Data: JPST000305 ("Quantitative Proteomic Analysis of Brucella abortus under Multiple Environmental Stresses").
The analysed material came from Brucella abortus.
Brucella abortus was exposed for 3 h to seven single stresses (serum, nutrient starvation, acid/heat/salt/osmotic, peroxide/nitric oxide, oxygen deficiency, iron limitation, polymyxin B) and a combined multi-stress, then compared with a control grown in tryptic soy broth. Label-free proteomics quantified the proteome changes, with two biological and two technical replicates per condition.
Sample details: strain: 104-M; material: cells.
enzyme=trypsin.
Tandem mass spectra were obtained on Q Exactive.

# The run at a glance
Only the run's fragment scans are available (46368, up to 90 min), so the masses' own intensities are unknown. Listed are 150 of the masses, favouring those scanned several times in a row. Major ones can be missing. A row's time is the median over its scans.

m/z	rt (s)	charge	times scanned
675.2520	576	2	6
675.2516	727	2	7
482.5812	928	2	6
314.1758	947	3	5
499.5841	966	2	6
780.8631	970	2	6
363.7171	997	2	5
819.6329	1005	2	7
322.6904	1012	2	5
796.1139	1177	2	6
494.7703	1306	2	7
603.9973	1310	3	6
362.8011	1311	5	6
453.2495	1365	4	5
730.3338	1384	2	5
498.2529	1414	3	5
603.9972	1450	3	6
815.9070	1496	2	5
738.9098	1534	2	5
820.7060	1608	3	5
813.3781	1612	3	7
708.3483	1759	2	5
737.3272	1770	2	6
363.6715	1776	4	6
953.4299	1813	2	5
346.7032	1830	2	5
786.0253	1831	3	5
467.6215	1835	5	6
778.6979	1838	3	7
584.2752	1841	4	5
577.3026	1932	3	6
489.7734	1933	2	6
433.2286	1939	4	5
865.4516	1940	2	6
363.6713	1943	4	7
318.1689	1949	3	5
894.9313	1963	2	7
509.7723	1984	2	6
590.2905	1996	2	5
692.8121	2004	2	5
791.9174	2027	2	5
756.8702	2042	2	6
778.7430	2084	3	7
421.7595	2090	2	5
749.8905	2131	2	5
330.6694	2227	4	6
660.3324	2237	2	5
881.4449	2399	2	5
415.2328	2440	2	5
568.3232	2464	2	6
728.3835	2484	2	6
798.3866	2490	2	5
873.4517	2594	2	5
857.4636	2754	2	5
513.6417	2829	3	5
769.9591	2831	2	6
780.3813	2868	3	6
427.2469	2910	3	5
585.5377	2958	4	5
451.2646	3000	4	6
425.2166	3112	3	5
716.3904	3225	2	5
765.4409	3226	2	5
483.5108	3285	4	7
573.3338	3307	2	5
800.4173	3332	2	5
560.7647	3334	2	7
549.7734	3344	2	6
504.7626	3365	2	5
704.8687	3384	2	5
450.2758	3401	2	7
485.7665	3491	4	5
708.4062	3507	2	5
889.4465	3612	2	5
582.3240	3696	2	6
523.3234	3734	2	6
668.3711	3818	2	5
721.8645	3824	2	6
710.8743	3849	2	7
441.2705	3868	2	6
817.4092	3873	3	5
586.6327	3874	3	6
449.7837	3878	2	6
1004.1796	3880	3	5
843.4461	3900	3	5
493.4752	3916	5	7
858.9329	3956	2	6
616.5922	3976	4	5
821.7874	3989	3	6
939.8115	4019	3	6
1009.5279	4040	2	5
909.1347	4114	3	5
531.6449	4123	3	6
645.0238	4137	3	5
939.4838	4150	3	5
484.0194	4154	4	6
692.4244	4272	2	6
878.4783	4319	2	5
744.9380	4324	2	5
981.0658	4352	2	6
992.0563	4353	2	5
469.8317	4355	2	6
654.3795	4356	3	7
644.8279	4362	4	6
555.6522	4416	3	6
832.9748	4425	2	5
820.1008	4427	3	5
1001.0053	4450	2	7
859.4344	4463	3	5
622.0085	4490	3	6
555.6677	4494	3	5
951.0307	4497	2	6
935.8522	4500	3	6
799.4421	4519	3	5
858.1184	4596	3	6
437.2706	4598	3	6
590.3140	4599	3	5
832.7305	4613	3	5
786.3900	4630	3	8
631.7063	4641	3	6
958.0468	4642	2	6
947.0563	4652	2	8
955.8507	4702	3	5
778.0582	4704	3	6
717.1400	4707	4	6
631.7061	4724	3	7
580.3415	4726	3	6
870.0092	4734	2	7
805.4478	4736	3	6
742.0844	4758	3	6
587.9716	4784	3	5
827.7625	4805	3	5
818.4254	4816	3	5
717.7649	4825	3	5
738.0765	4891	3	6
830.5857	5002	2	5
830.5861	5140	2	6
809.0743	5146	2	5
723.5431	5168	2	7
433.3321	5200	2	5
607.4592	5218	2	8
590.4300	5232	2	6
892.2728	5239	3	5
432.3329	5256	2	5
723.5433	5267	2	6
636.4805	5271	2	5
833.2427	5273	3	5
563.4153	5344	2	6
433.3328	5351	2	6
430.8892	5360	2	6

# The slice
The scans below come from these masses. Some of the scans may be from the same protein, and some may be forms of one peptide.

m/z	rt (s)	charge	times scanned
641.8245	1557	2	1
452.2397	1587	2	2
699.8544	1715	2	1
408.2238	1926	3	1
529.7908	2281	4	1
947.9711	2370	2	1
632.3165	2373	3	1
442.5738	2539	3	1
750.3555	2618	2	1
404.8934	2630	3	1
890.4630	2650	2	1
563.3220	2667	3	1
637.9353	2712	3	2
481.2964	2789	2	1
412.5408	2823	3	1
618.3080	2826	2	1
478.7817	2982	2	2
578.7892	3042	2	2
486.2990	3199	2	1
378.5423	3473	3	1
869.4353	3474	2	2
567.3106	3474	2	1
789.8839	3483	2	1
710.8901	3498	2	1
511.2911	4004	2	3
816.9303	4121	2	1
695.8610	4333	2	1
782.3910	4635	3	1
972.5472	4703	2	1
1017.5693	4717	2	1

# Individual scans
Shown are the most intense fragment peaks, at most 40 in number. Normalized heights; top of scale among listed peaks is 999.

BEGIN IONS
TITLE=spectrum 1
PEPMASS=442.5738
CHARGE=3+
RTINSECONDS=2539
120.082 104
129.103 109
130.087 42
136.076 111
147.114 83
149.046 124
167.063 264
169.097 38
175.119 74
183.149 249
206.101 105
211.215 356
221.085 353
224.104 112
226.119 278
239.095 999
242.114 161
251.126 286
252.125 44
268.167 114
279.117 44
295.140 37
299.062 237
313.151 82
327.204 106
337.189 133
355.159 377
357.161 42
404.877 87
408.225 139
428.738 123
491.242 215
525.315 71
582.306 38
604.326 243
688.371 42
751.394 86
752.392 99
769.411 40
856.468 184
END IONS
Peaks accounted for: 147.11 y1 | 525.32 y4 | 856.47 y7 | 428.74 y7++ | 404.88 y10+++ | 129.10 y1-H2O | 130.09 y1-NH3 | 183.15 a2 | 136.08 imm. Y
What it could be:
* LPQMPAYHLQK - 0.90
Source protein: AMP nucleosidase (amn, Q2YMW4)

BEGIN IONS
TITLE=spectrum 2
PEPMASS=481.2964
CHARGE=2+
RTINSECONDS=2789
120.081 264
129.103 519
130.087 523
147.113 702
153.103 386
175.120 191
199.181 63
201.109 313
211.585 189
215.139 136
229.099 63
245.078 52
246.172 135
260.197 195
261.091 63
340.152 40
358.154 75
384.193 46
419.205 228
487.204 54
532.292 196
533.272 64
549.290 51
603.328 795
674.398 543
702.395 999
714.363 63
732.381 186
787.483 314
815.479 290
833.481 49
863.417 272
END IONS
Peaks accounted for: 147.11 y1 | 260.20 y2 | 419.21 b3 | 532.29 b4 | 603.33 b5 | 702.40 b6 | 815.48 b7 | 129.10 y1-H2O | 130.09 y1-NH3 | 674.40 a6 | 787.48 a7 | 120.08 imm. F
What it could be:
* RFDIAVLK - 0.99
Source protein: Hypothetical membrane protein (BruAb2_0639, Q577Y4)

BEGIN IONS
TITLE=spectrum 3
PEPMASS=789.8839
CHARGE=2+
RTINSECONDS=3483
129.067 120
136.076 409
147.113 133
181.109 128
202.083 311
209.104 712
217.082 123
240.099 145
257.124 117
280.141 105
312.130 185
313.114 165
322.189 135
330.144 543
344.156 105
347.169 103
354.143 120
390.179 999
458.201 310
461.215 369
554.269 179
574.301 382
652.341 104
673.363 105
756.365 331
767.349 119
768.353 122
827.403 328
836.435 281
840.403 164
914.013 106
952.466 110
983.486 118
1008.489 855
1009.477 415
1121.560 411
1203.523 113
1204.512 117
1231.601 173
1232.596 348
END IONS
Peaks accounted for: 390.18 y3 | 461.22 y4 | 574.30 y5 | 673.36 y6 | 836.44 y7 | 1008.49 y9 | 1121.56 y10 | 202.08 b2 | 330.14 b3 | 458.20 b4 | 1231.60 y11-H2O | 1232.60 y11-NH3 | 312.13 b3-H2O | 313.11 b3-NH3 | 181.11 internal-AH-CO | 209.10 internal-AH | 257.12 internal-QQ | 280.14 internal-AHA | 322.19 internal-LAH | 344.16 internal-SQQ | 136.08 imm. Y
What it could be:
* NSQQLGDYVLAHAY - 0.99
Source protein: AMP nucleosidase (amn, Q2YMW4)

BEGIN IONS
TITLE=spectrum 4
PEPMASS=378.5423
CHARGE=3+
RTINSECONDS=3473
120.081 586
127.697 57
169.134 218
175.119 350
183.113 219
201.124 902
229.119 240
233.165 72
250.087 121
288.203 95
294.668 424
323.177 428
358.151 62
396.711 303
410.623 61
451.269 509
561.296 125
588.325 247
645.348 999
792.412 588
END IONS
Peaks accounted for: 175.12 y1 | 288.20 y2 | 451.27 y3 | 588.33 y4 | 294.67 y4++ | 645.35 y5 | 323.18 y5++ | 792.41 y6 | 396.71 y6++ | 229.12 b2 | 201.12 a2 | 358.15 internal-GHY | 120.08 imm. F
What it could be:
* LDLFGHYLR - 0.99
Source protein: AMP nucleosidase (amn, Q2YMW4)

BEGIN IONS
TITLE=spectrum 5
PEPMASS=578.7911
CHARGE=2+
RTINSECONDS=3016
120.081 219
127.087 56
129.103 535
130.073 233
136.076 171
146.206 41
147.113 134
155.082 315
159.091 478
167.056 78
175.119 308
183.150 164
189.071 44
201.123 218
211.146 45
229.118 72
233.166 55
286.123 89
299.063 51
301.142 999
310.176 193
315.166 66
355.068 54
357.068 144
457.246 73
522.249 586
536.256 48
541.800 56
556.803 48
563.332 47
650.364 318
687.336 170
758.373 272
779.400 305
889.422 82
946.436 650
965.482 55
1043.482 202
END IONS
Peaks accounted for: 147.11 y1 | 310.18 y2 | 457.25 y3 | 687.34 y5 | 758.37 y6 | 889.42 y7 | 946.44 y8 | 1043.48 y9 | 522.25 y9++ | 211.15 b2 | 129.10 y1-H2O | 183.15 a2 | 286.12 internal-PGM | 120.08 imm. F | 136.08 imm. Y
What it could be:
* LPGMATEFYK - 0.99
Source protein: AMP nucleosidase (amn, Q2YMW4)

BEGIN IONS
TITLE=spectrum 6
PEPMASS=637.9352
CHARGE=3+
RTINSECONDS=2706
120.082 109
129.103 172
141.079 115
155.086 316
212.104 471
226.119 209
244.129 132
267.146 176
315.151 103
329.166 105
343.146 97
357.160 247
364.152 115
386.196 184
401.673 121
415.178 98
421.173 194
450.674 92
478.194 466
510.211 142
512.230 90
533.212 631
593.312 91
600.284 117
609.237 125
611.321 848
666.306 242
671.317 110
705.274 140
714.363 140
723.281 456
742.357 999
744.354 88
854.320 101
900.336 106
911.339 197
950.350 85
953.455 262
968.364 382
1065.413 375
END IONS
Peaks accounted for: nothing assigned
What it could be: none found

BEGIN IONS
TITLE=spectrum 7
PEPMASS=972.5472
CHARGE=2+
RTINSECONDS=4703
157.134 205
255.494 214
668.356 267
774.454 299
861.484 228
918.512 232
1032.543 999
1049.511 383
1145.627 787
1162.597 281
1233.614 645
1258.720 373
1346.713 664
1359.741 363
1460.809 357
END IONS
Peaks accounted for: 774.45 y6 | 861.48 y7 | 918.51 y8 | 1032.54 y9 | 1145.63 y10 | 1258.72 y11 | 1359.74 y12 | 1460.81 y13 | 668.36 b7-H2O | 157.13 a2
What it could be:
* ALLDATTLINGSPLEFIR - 0.90
Source protein: Hypothetical membrane protein (BruAb2_0639, Q577Y4)

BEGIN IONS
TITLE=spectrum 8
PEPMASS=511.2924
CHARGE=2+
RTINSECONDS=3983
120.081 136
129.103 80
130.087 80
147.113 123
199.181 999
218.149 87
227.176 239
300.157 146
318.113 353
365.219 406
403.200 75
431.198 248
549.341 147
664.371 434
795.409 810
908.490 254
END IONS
Peaks accounted for: 147.11 y1 | 218.15 y2 | 365.22 y3 | 549.34 y5 | 664.37 y6 | 795.41 y7 | 908.49 y8 | 227.18 b2 | 129.10 y1-H2O | 130.09 y1-NH3 | 199.18 a2 | 300.16 internal-DAL | 318.11 internal-MDA | 431.20 internal-LMDA | 120.08 imm. F
What it could be:
* LLMDALFAK - 0.99
Source protein: Hypothetical membrane protein (BruAb2_0639, Q577Y4)

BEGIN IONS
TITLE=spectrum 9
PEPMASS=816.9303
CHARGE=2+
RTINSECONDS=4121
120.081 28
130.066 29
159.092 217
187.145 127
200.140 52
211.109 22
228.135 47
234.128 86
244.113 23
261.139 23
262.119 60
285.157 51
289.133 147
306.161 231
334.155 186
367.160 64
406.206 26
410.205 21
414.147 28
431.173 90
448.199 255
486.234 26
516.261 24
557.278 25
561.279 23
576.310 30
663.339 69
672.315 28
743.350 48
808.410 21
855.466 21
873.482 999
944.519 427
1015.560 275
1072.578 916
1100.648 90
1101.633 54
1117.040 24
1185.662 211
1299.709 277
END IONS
Peaks accounted for: 406.21 y4 | 576.31 y6 | 663.34 y7 | 873.48 y9 | 944.52 y10 | 1015.56 y11 | 1072.58 y12 | 1185.66 y13 | 1299.71 y14 | 334.16 b2 | 448.20 b3 | 561.28 b4 | 855.47 y9-H2O | 431.17 b3-NH3 | 672.32 b6-NH3 | 743.35 b7-NH3 | 306.16 a2 | 808.41 prec-NH3++ | 200.14 internal-NL-CO | 228.14 internal-NL | 262.12 internal-FN | 285.16 internal-NLG | 120.08 imm. F | 159.09 imm. W
What it could be:
* WFNLGAAPLSGLSGSR - 0.99
Source protein: Hypothetical membrane protein (BruAb2_0639, Q577Y4)

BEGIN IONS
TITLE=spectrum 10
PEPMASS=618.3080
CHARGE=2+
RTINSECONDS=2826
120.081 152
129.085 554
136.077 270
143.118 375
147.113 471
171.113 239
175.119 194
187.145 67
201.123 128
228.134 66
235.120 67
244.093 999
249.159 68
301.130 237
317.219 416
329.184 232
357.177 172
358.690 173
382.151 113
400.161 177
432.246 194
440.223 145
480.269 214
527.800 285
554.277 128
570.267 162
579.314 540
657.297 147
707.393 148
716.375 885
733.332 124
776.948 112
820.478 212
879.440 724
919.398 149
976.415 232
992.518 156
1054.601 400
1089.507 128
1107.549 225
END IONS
Peaks accounted for: 147.11 y1 | 317.22 y3 | 432.25 y4 | 579.31 y5 | 716.38 y6 | 358.69 y6++ | 879.44 y7 | 440.22 y7++ | 992.52 y8 | 1107.55 y9 | 554.28 y9++ | 244.09 b3 | 357.18 b4 | 657.30 b6 | 919.40 b8 | 976.42 b9 | 1089.51 b10 | 329.18 a4 | 143.12 internal-GL-CO | 171.11 internal-GL | 301.13 internal-YH | 400.16 internal-HFD | 120.08 imm. F | 136.08 imm. Y
What it could be:
* GADLYHFDGLK - 0.99
Source protein: Hypothetical membrane protein (BruAb2_0639, Q577Y4)

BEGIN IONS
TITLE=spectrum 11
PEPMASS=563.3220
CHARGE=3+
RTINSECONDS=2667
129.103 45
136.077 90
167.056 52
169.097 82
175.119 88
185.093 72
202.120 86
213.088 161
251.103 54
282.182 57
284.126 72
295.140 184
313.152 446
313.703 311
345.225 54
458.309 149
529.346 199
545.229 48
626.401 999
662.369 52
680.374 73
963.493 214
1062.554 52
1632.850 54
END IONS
Peaks accounted for: 175.12 y1 | 345.23 y3 | 458.31 y4 | 529.35 y5 | 626.40 y6 | 313.70 y6++ | 680.37 b6 | 963.49 b9 | 1062.55 b10 | 662.37 b6-H2O | 169.10 internal-PA | 185.09 internal-PD-CO | 213.09 internal-PD | 282.18 internal-PAL | 284.13 internal-PDA
What it could be:
* KVDHSIPDAVPALVAR - 0.90
Source protein: Hypothetical membrane protein (BruAb2_0639, Q577Y4)

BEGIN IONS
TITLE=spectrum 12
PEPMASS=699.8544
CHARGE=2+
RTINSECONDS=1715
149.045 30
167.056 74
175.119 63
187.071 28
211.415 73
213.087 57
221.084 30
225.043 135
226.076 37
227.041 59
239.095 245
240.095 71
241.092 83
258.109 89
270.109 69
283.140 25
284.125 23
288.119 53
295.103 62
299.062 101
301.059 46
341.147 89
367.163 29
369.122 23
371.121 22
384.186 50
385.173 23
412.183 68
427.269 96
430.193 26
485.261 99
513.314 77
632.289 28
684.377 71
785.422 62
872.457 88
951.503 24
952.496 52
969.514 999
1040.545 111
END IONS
Peaks accounted for: 175.12 y1 | 513.31 y4 | 684.38 y6 | 785.42 y7 | 872.46 y8 | 969.51 y9 | 485.26 y9++ | 1040.55 y10 | 258.11 b3 | 430.19 b5 | 951.50 y9-H2O | 952.50 y9-NH3 | 240.10 b3-H2O | 341.15 b4-H2O | 412.18 b5-H2O | 187.07 internal-GE | 270.11 internal-GET-H2O | 288.12 internal-GET
What it could be:
* AGETAPSTGNPLQR - 0.99
Source protein: AMP nucleosidase (amn, Q2YMW4)

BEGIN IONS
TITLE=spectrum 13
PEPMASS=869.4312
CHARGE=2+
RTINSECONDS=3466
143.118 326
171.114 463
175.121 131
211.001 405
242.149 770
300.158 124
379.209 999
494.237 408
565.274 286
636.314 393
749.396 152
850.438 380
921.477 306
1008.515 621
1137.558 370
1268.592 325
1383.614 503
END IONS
Peaks accounted for: 175.12 y1 | 379.21 y3 | 494.24 y4 | 565.27 y5 | 636.31 y6 | 749.40 y7 | 850.44 y8 | 921.48 y9 | 1008.52 y10 | 1137.56 y11 | 1268.59 y12 | 1383.61 y13 | 171.11 b2 | 242.15 b3 | 143.12 a2 | 300.16 internal-ALD
What it could be:
* AVALDMESATIAAN[+0.9840]GFR - 0.99
Source protein: AMP nucleosidase (amn, Q2YMW4)

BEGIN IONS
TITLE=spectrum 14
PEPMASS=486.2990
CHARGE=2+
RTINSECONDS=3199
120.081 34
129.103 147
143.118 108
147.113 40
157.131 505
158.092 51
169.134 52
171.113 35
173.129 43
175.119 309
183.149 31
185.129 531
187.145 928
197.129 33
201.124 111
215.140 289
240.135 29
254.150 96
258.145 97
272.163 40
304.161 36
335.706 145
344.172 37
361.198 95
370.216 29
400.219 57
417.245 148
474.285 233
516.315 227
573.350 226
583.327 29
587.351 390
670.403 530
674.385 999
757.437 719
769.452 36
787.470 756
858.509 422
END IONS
Peaks accounted for: 175.12 y1 | 304.16 y2 | 417.25 y3 | 516.32 y4 | 587.35 y5 | 674.39 y6 | 787.47 y7 | 858.51 y8 | 185.13 b2 | 158.09 y1-NH3 | 400.22 y3-NH3 | 769.45 y7-H2O | 143.12 internal-AV-CO | 171.11 internal-AV | 173.13 internal-LS-CO | 201.12 internal-LS | 240.14 internal-SAV-H2O | 254.15 internal-ALS-H2O | 258.15 internal-SAV | 272.16 internal-ALS
What it could be:
* LALSAVLER - 0.99
Source protein: threonine-phosphate decarboxylase (cobC, Q57CK3)

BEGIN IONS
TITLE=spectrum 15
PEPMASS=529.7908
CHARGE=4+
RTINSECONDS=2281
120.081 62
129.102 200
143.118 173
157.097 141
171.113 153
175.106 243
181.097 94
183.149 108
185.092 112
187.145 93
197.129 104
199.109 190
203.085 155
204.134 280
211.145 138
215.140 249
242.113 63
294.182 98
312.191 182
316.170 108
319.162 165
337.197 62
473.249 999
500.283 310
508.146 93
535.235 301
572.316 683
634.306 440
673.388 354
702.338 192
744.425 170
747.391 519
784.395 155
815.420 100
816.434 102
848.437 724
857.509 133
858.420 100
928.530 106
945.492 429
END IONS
Peaks accounted for: nothing assigned
What it could be: no peptide assigned

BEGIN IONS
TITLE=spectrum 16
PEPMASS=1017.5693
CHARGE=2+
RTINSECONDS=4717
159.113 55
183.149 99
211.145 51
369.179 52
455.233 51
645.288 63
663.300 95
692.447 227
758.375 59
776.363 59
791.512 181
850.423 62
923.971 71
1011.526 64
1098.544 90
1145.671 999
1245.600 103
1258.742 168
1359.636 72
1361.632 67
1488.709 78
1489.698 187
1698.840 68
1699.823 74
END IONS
Peaks accounted for: 692.45 y6 | 791.51 y7 | 1145.67 y11 | 663.30 b6 | 369.18 b4-H2O | 645.29 b6-H2O | 758.38 b7-H2O | 183.15 internal-IP-CO | 211.15 internal-IP
What it could be:
* DGLTFEIIPAADVPPLIPR - 0.90
Source protein: Hypothetical membrane protein (BruAb2_0639, Q577Y4)

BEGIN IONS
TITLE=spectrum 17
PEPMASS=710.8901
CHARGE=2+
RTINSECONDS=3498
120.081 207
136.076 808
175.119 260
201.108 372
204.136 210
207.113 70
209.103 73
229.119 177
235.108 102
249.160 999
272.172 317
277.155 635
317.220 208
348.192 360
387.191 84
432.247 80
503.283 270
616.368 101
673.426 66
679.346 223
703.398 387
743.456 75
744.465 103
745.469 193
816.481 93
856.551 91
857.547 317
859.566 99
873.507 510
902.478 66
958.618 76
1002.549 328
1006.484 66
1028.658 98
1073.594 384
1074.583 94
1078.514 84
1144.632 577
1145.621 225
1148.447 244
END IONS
Peaks accounted for: 204.14 y2 | 317.22 y3 | 432.25 y4 | 503.28 y5 | 616.37 y6 | 703.40 y7 | 816.48 y8 | 873.51 y9 | 1002.55 y10 | 1073.59 y11 | 1144.63 y12 | 277.16 b2 | 348.19 b3 | 249.16 a2 | 207.11 internal-YA-CO | 229.12 internal-DI | 235.11 internal-YA | 387.19 internal-EGIS | 136.08 imm. Y
What it could be:
* IYAAEGISLADIGK - 0.99
Source protein: Hypothetical membrane protein (BruAb2_0639, Q577Y4)

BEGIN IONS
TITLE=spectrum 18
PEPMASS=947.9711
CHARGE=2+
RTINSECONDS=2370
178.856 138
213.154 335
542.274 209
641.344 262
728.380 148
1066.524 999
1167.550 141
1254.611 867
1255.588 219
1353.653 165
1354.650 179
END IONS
Peaks accounted for: 1066.52 y10 | 1167.55 y11 | 1254.61 y12 | 1353.65 y13 | 542.27 b5 | 641.34 b6 | 728.38 b7 | 1354.65 y13 iso1
What it could be:
* LAYGHVSTPGDYSATVTR - 0.60
Source protein: AMP nucleosidase (amn, Q2YMW4), if the peptide is right

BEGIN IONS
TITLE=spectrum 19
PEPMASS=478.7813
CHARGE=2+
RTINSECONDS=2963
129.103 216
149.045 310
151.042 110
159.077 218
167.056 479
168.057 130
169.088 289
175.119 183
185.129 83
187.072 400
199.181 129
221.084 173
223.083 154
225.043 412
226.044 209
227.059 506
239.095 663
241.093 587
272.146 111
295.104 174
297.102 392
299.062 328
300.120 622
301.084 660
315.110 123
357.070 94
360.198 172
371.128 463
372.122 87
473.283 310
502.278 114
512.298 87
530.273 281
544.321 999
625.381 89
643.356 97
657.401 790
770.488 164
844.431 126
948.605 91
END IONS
Peaks accounted for: 175.12 y1 | 360.20 y3 | 473.28 y4 | 544.32 y5 | 657.40 y6 | 770.49 y7 | 187.07 b2 | 159.08 a2
What it could be:
* DALLALANR - 0.99
Source protein: threonine-phosphate decarboxylase (cobC, Q57CK3)

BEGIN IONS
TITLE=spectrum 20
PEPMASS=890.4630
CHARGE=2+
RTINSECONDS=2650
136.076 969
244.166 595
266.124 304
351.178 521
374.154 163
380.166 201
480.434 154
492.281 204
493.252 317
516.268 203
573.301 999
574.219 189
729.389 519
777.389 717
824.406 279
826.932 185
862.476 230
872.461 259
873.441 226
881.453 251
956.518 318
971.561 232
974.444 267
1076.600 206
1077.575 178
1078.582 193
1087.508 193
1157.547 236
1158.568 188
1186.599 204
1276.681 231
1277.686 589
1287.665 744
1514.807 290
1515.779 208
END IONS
Peaks accounted for: 516.27 y5 | 573.30 y6 | 729.39 y8 | 956.52 y10 | 1287.67 y13 | 1514.81 y16 | 266.12 b3 | 380.17 b5 | 493.25 b6 | 824.41 b9 | 881.45 prec-H2O++
What it could be:
* AGHGGITMVNIGVGPSNAK - 0.90
Source protein: AMP nucleosidase (amn, Q2YMW4)

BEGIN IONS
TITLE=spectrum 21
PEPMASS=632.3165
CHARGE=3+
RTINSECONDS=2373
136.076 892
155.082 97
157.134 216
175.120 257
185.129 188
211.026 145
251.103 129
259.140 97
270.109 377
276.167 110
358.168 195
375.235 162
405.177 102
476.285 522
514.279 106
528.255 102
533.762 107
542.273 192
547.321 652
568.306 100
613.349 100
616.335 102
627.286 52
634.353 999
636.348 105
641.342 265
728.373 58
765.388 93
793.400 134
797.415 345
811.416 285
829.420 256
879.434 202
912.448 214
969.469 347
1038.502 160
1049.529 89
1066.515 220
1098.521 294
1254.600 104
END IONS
Peaks accounted for: 175.12 y1 | 276.17 y2 | 375.24 y3 | 476.29 y4 | 547.32 y5 | 634.35 y6 | 797.42 y7 | 912.45 y8 | 969.47 y9 | 1066.52 y10 | 533.76 y10++ | 1254.60 y12 | 185.13 b2 | 542.27 b5 | 641.34 b6 | 728.37 b7 | 829.42 b8 | 1098.52 b11 | 259.14 y2-NH3 | 811.42 b8-H2O | 157.13 a2 | 514.28 a5 | 613.35 a6 | 155.08 internal-PG | 251.10 internal-YS | 270.11 internal-PGD | 136.08 imm. Y
What it could be:
* LAYGHVSTPGDYSATVTR - 0.99
Source protein: AMP nucleosidase (amn, Q2YMW4)

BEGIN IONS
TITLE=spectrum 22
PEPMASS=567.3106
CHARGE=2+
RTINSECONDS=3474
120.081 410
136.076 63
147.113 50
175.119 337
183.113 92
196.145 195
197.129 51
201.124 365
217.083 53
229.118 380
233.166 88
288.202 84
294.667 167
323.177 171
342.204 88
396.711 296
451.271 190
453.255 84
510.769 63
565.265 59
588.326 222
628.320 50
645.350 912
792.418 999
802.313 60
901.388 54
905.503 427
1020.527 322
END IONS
Same neutral mass as scan 4, in a different charge state and at about the same time. Shared peaks include that scan's y2, y3, y4, y4++, y5, y5++, y6 and y6++.
Peaks accounted for: 175.12 y1 | 288.20 y2 | 451.27 y3 | 588.33 y4 | 294.67 y4++ | 645.35 y5 | 323.18 y5++ | 792.42 y6 | 396.71 y6++ | 905.50 y7 | 453.26 y7++ | 1020.53 y8 | 510.77 y8++ | 229.12 b2 | 342.20 b3 | 628.32 y5-NH3 | 201.12 a2 | 120.08 imm. F | 136.08 imm. Y
What it could be:
* LDLFGHYLR - 0.99
Source protein: AMP nucleosidase (amn, Q2YMW4)

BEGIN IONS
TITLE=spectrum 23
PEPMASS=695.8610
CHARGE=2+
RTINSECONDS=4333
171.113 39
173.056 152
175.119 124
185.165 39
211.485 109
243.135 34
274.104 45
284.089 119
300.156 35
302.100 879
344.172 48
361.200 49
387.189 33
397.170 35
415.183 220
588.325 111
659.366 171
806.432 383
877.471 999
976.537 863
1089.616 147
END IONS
Peaks accounted for: 175.12 y1 | 361.20 y2 | 588.33 y4 | 659.37 y5 | 806.43 y6 | 877.47 y7 | 976.54 y8 | 1089.62 y9 | 173.06 b2 | 302.10 b3 | 415.18 b4 | 344.17 y2-NH3 | 284.09 b3-H2O | 397.17 b4-H2O | 274.10 a3 | 387.19 a4 | 171.11 internal-VA | 243.14 internal-EI | 300.16 internal-GEI
What it could be:
* DGEIVAFANIWR - 0.99
Source protein: Hypothetical membrane protein (BruAb2_0639, Q577Y4)

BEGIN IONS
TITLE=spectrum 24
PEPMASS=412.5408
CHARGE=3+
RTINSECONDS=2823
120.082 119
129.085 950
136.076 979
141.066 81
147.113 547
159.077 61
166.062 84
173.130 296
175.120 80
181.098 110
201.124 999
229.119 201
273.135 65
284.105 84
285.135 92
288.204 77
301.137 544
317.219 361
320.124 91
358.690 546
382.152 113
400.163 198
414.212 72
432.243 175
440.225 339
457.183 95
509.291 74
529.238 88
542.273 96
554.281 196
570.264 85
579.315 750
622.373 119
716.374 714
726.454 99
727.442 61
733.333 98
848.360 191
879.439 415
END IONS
Same neutral mass as scan 10, at another charge and at about the same time. Shared peaks include scan 10's y3, y4, y5, y6, y6++, y7, y7++ and y9++.
Peaks accounted for: 147.11 y1 | 317.22 y3 | 432.24 y4 | 579.32 y5 | 716.37 y6 | 358.69 y6++ | 879.44 y7 | 440.23 y7++ | 554.28 y9++ | 201.12 internal-DL-CO | 229.12 internal-DL | 285.14 internal-HF | 320.12 internal-FDG | 400.16 internal-HFD | 414.21 internal-LYH | 457.18 internal-HFDG | 529.24 internal-DLYH | 120.08 imm. F | 136.08 imm. Y
What it could be:
* GADLYHFDGLK - 0.99
Source protein: Hypothetical membrane protein (BruAb2_0639, Q577Y4)

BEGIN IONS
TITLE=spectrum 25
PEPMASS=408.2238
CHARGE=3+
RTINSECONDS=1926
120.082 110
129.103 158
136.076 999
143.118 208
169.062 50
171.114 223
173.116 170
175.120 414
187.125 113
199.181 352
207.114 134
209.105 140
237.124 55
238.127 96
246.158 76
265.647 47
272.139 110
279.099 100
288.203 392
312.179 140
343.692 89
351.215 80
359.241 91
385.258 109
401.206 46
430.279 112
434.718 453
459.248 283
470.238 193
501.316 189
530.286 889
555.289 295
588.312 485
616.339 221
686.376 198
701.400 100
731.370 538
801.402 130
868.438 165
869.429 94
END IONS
Peaks accounted for: 175.12 y1 | 246.16 y2 | 359.24 y3 | 430.28 y4 | 501.32 y5 | 616.34 y6 | 731.37 y7 | 868.44 y8 | 434.72 y8++ | 470.24 y9++ | 555.29 y11++ | 171.11 b2 | 143.12 a2
What it could be:
* IGLAHDDAALAR - 0.99
Source protein: threonine-phosphate decarboxylase (cobC, Q57CK3)

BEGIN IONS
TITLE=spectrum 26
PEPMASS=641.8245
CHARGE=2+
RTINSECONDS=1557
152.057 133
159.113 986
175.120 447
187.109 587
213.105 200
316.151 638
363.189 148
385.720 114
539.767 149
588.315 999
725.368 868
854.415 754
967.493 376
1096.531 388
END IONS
Peaks accounted for: 175.12 y1 | 588.32 y6 | 725.37 y7 | 363.19 y7++ | 854.42 y8 | 967.49 y9 | 1096.53 y10 | 187.11 b2 | 316.15 b3 | 539.77 y10-H2O++ | 159.11 a2
What it could be:
* SVEIEHGGALDR - 0.99
Source protein: threonine-phosphate decarboxylase (cobC, Q57CK3)

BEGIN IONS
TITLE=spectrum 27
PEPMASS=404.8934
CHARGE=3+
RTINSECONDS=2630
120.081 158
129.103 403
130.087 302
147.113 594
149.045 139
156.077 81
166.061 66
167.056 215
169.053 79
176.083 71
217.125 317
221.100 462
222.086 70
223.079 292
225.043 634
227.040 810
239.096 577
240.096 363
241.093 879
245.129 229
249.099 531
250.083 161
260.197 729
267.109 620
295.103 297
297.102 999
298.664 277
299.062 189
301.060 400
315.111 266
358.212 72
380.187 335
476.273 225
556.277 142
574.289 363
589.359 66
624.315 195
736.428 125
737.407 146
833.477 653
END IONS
Peaks accounted for: 147.11 y1 | 260.20 y2 | 476.27 y4 | 589.36 y5 | 736.43 y6 | 833.48 y7 | 624.32 b5 | 737.41 b6 | 129.10 y1-H2O | 130.09 y1-NH3 | 358.21 internal-PFL | 574.29 internal-PFLTD | 120.08 imm. F
What it could be:
* IEHPFLTDIK - 0.99
Source protein: AMP nucleosidase (amn, Q2YMW4)

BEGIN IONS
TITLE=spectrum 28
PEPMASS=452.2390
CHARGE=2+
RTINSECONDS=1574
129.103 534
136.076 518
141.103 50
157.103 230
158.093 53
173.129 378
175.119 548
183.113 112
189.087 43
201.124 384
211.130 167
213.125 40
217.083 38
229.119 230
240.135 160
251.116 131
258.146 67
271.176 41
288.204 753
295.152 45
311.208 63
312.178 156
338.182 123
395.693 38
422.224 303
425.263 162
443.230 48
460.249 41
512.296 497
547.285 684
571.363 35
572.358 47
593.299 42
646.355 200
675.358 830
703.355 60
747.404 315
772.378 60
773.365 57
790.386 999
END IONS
Peaks accounted for: 175.12 y1 | 312.18 y2 | 425.26 y3 | 512.30 y4 | 675.36 y5 | 338.18 y5++ | 790.39 y6 | 395.69 y6++ | 229.12 b2 | 158.09 y1-NH3 | 295.15 y2-NH3 | 772.38 y6-H2O | 773.37 y6-NH3 | 201.12 a2 | 443.23 prec-H2O++ | 136.08 imm. Y
What it could be:
* IDYSLHR - 0.99
Source protein: AMP nucleosidase (amn, Q2YMW4)
Looks chimeric with: GVTVSGDIR/2 at m/z 452.25, with 258.15 b3 | 288.20 y2 | 460.25 y4 | 547.29 y5 | 646.36 y6 | 747.40 y7

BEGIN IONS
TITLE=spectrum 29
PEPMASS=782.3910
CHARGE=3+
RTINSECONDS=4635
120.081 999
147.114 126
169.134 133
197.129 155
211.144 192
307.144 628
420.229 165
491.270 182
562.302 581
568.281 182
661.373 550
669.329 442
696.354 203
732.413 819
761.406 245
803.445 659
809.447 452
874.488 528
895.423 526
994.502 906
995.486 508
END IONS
Peaks accounted for: 147.11 y1 | 307.14 y2 | 420.23 y3 | 491.27 y4 | 562.30 y5 | 661.37 y6 | 732.41 y7 | 803.45 y8 | 669.33 b6 | 895.42 b8 | 994.50 b9 | 211.14 internal-PL | 568.28 internal-PPLME | 120.08 imm. F
What it could be:
* TPPLMEPEVFSDAQAAVAALC[+57.0215]K - 0.98
Source protein: AMP nucleosidase (amn, Q2YMW4)

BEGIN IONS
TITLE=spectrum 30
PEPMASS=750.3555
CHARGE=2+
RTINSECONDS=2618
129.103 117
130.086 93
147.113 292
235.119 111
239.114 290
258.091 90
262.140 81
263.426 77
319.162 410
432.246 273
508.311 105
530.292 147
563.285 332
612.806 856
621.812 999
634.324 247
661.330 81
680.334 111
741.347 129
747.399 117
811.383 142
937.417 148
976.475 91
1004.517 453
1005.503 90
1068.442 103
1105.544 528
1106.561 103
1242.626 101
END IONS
Peaks accounted for: 147.11 y1 | 262.14 y2 | 319.16 y3 | 432.25 y4 | 563.29 y5 | 634.32 y6 | 747.40 y7 | 1004.52 y10 | 1105.54 y11 | 1242.63 y12 | 621.81 y12++ | 258.09 b2 | 937.42 b9 | 1068.44 b10 | 129.10 y1-H2O | 130.09 y1-NH3 | 612.81 y12-H2O++ | 661.33 y13-H2O++ | 741.35 prec-H2O++ | 235.12 internal-PH | 239.11 internal-HT
What it could be:
* C[+57.0215]PHTDAALAMLGDK - 0.99
Source protein: Hypothetical membrane protein (BruAb2_0639, Q577Y4)

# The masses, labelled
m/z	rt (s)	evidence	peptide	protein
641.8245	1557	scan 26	SVEIEHGGALDR	cobC
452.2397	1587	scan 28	IDYSLHR	amn
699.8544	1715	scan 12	AGETAPSTGNPLQR	amn
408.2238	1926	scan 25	IGLAHDDAALAR	cobC
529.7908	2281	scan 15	unlabelled	-
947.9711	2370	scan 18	LAYGHVSTPGDYSATVTR (uncertain)	amn, if the peptide is right
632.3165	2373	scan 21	LAYGHVSTPGDYSATVTR	amn
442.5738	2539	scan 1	LPQMPAYHLQK	amn
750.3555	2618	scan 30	C[+57.0215]PHTDAALAMLGDK	Hypothetical membrane protein (Q577Y4)
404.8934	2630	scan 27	IEHPFLTDIK	amn
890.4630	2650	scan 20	AGHGGITMVNIGVGPSNAK	amn
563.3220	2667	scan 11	KVDHSIPDAVPALVAR	Hypothetical membrane protein (Q577Y4)
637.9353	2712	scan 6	unlabelled	-
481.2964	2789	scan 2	RFDIAVLK	Hypothetical membrane protein (Q577Y4)
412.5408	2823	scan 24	GADLYHFDGLK	Hypothetical membrane protein (Q577Y4)
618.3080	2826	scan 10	GADLYHFDGLK	Hypothetical membrane protein (Q577Y4)
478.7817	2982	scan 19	DALLALANR	cobC
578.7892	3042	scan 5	LPGMATEFYK	amn
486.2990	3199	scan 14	LALSAVLER	cobC
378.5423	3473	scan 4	LDLFGHYLR	amn
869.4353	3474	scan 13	AVALDMESATIAAN[+0.9840]GFR	amn
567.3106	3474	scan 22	LDLFGHYLR	amn
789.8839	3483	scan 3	NSQQLGDYVLAHAY	amn
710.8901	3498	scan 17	IYAAEGISLADIGK	Hypothetical membrane protein (Q577Y4)
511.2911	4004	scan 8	LLMDALFAK	Hypothetical membrane protein (Q577Y4)
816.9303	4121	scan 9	WFNLGAAPLSGLSGSR	Hypothetical membrane protein (Q577Y4)
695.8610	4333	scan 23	DGEIVAFANIWR	Hypothetical membrane protein (Q577Y4)
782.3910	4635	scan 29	TPPLMEPEVFSDAQAAVAALC[+57.0215]K	amn
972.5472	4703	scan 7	ALLDATTLINGSPLEFIR	Hypothetical membrane protein (Q577Y4)
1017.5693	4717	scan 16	DGLTFEIIPAADVPPLIPR	Hypothetical membrane protein (Q577Y4)

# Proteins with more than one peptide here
- Scans 1, 3, 4, 5, 12, 13, 20, 21, 22, 27, 28 and 29: 11 peptides of AMP nucleosidase (amn, Q2YMW4). These scans cover residues 5-36, 83-109, 195-201, 257-300, 325-338, 414-430 and 452-461 of its 500 residues. Scan 18 may belong here too.
- Scans 2, 7, 8, 9, 10, 11, 16, 17, 23, 24 and 30: 10 peptides of Hypothetical membrane protein (BruAb2_0639, Q577Y4). These scans cover residues 133-146, 542-571, 677-695, 726-733, 735-746, 767-775, 787-802, 818-828 and 854-871 of its 872 residues.
- Scans 14, 19, 25 and 26: 4 peptides of threonine-phosphate decarboxylase (cobC, Q57CK3). These scans cover residues 2-13, 150-158, 259-267 and 313-324 of its 332 residues.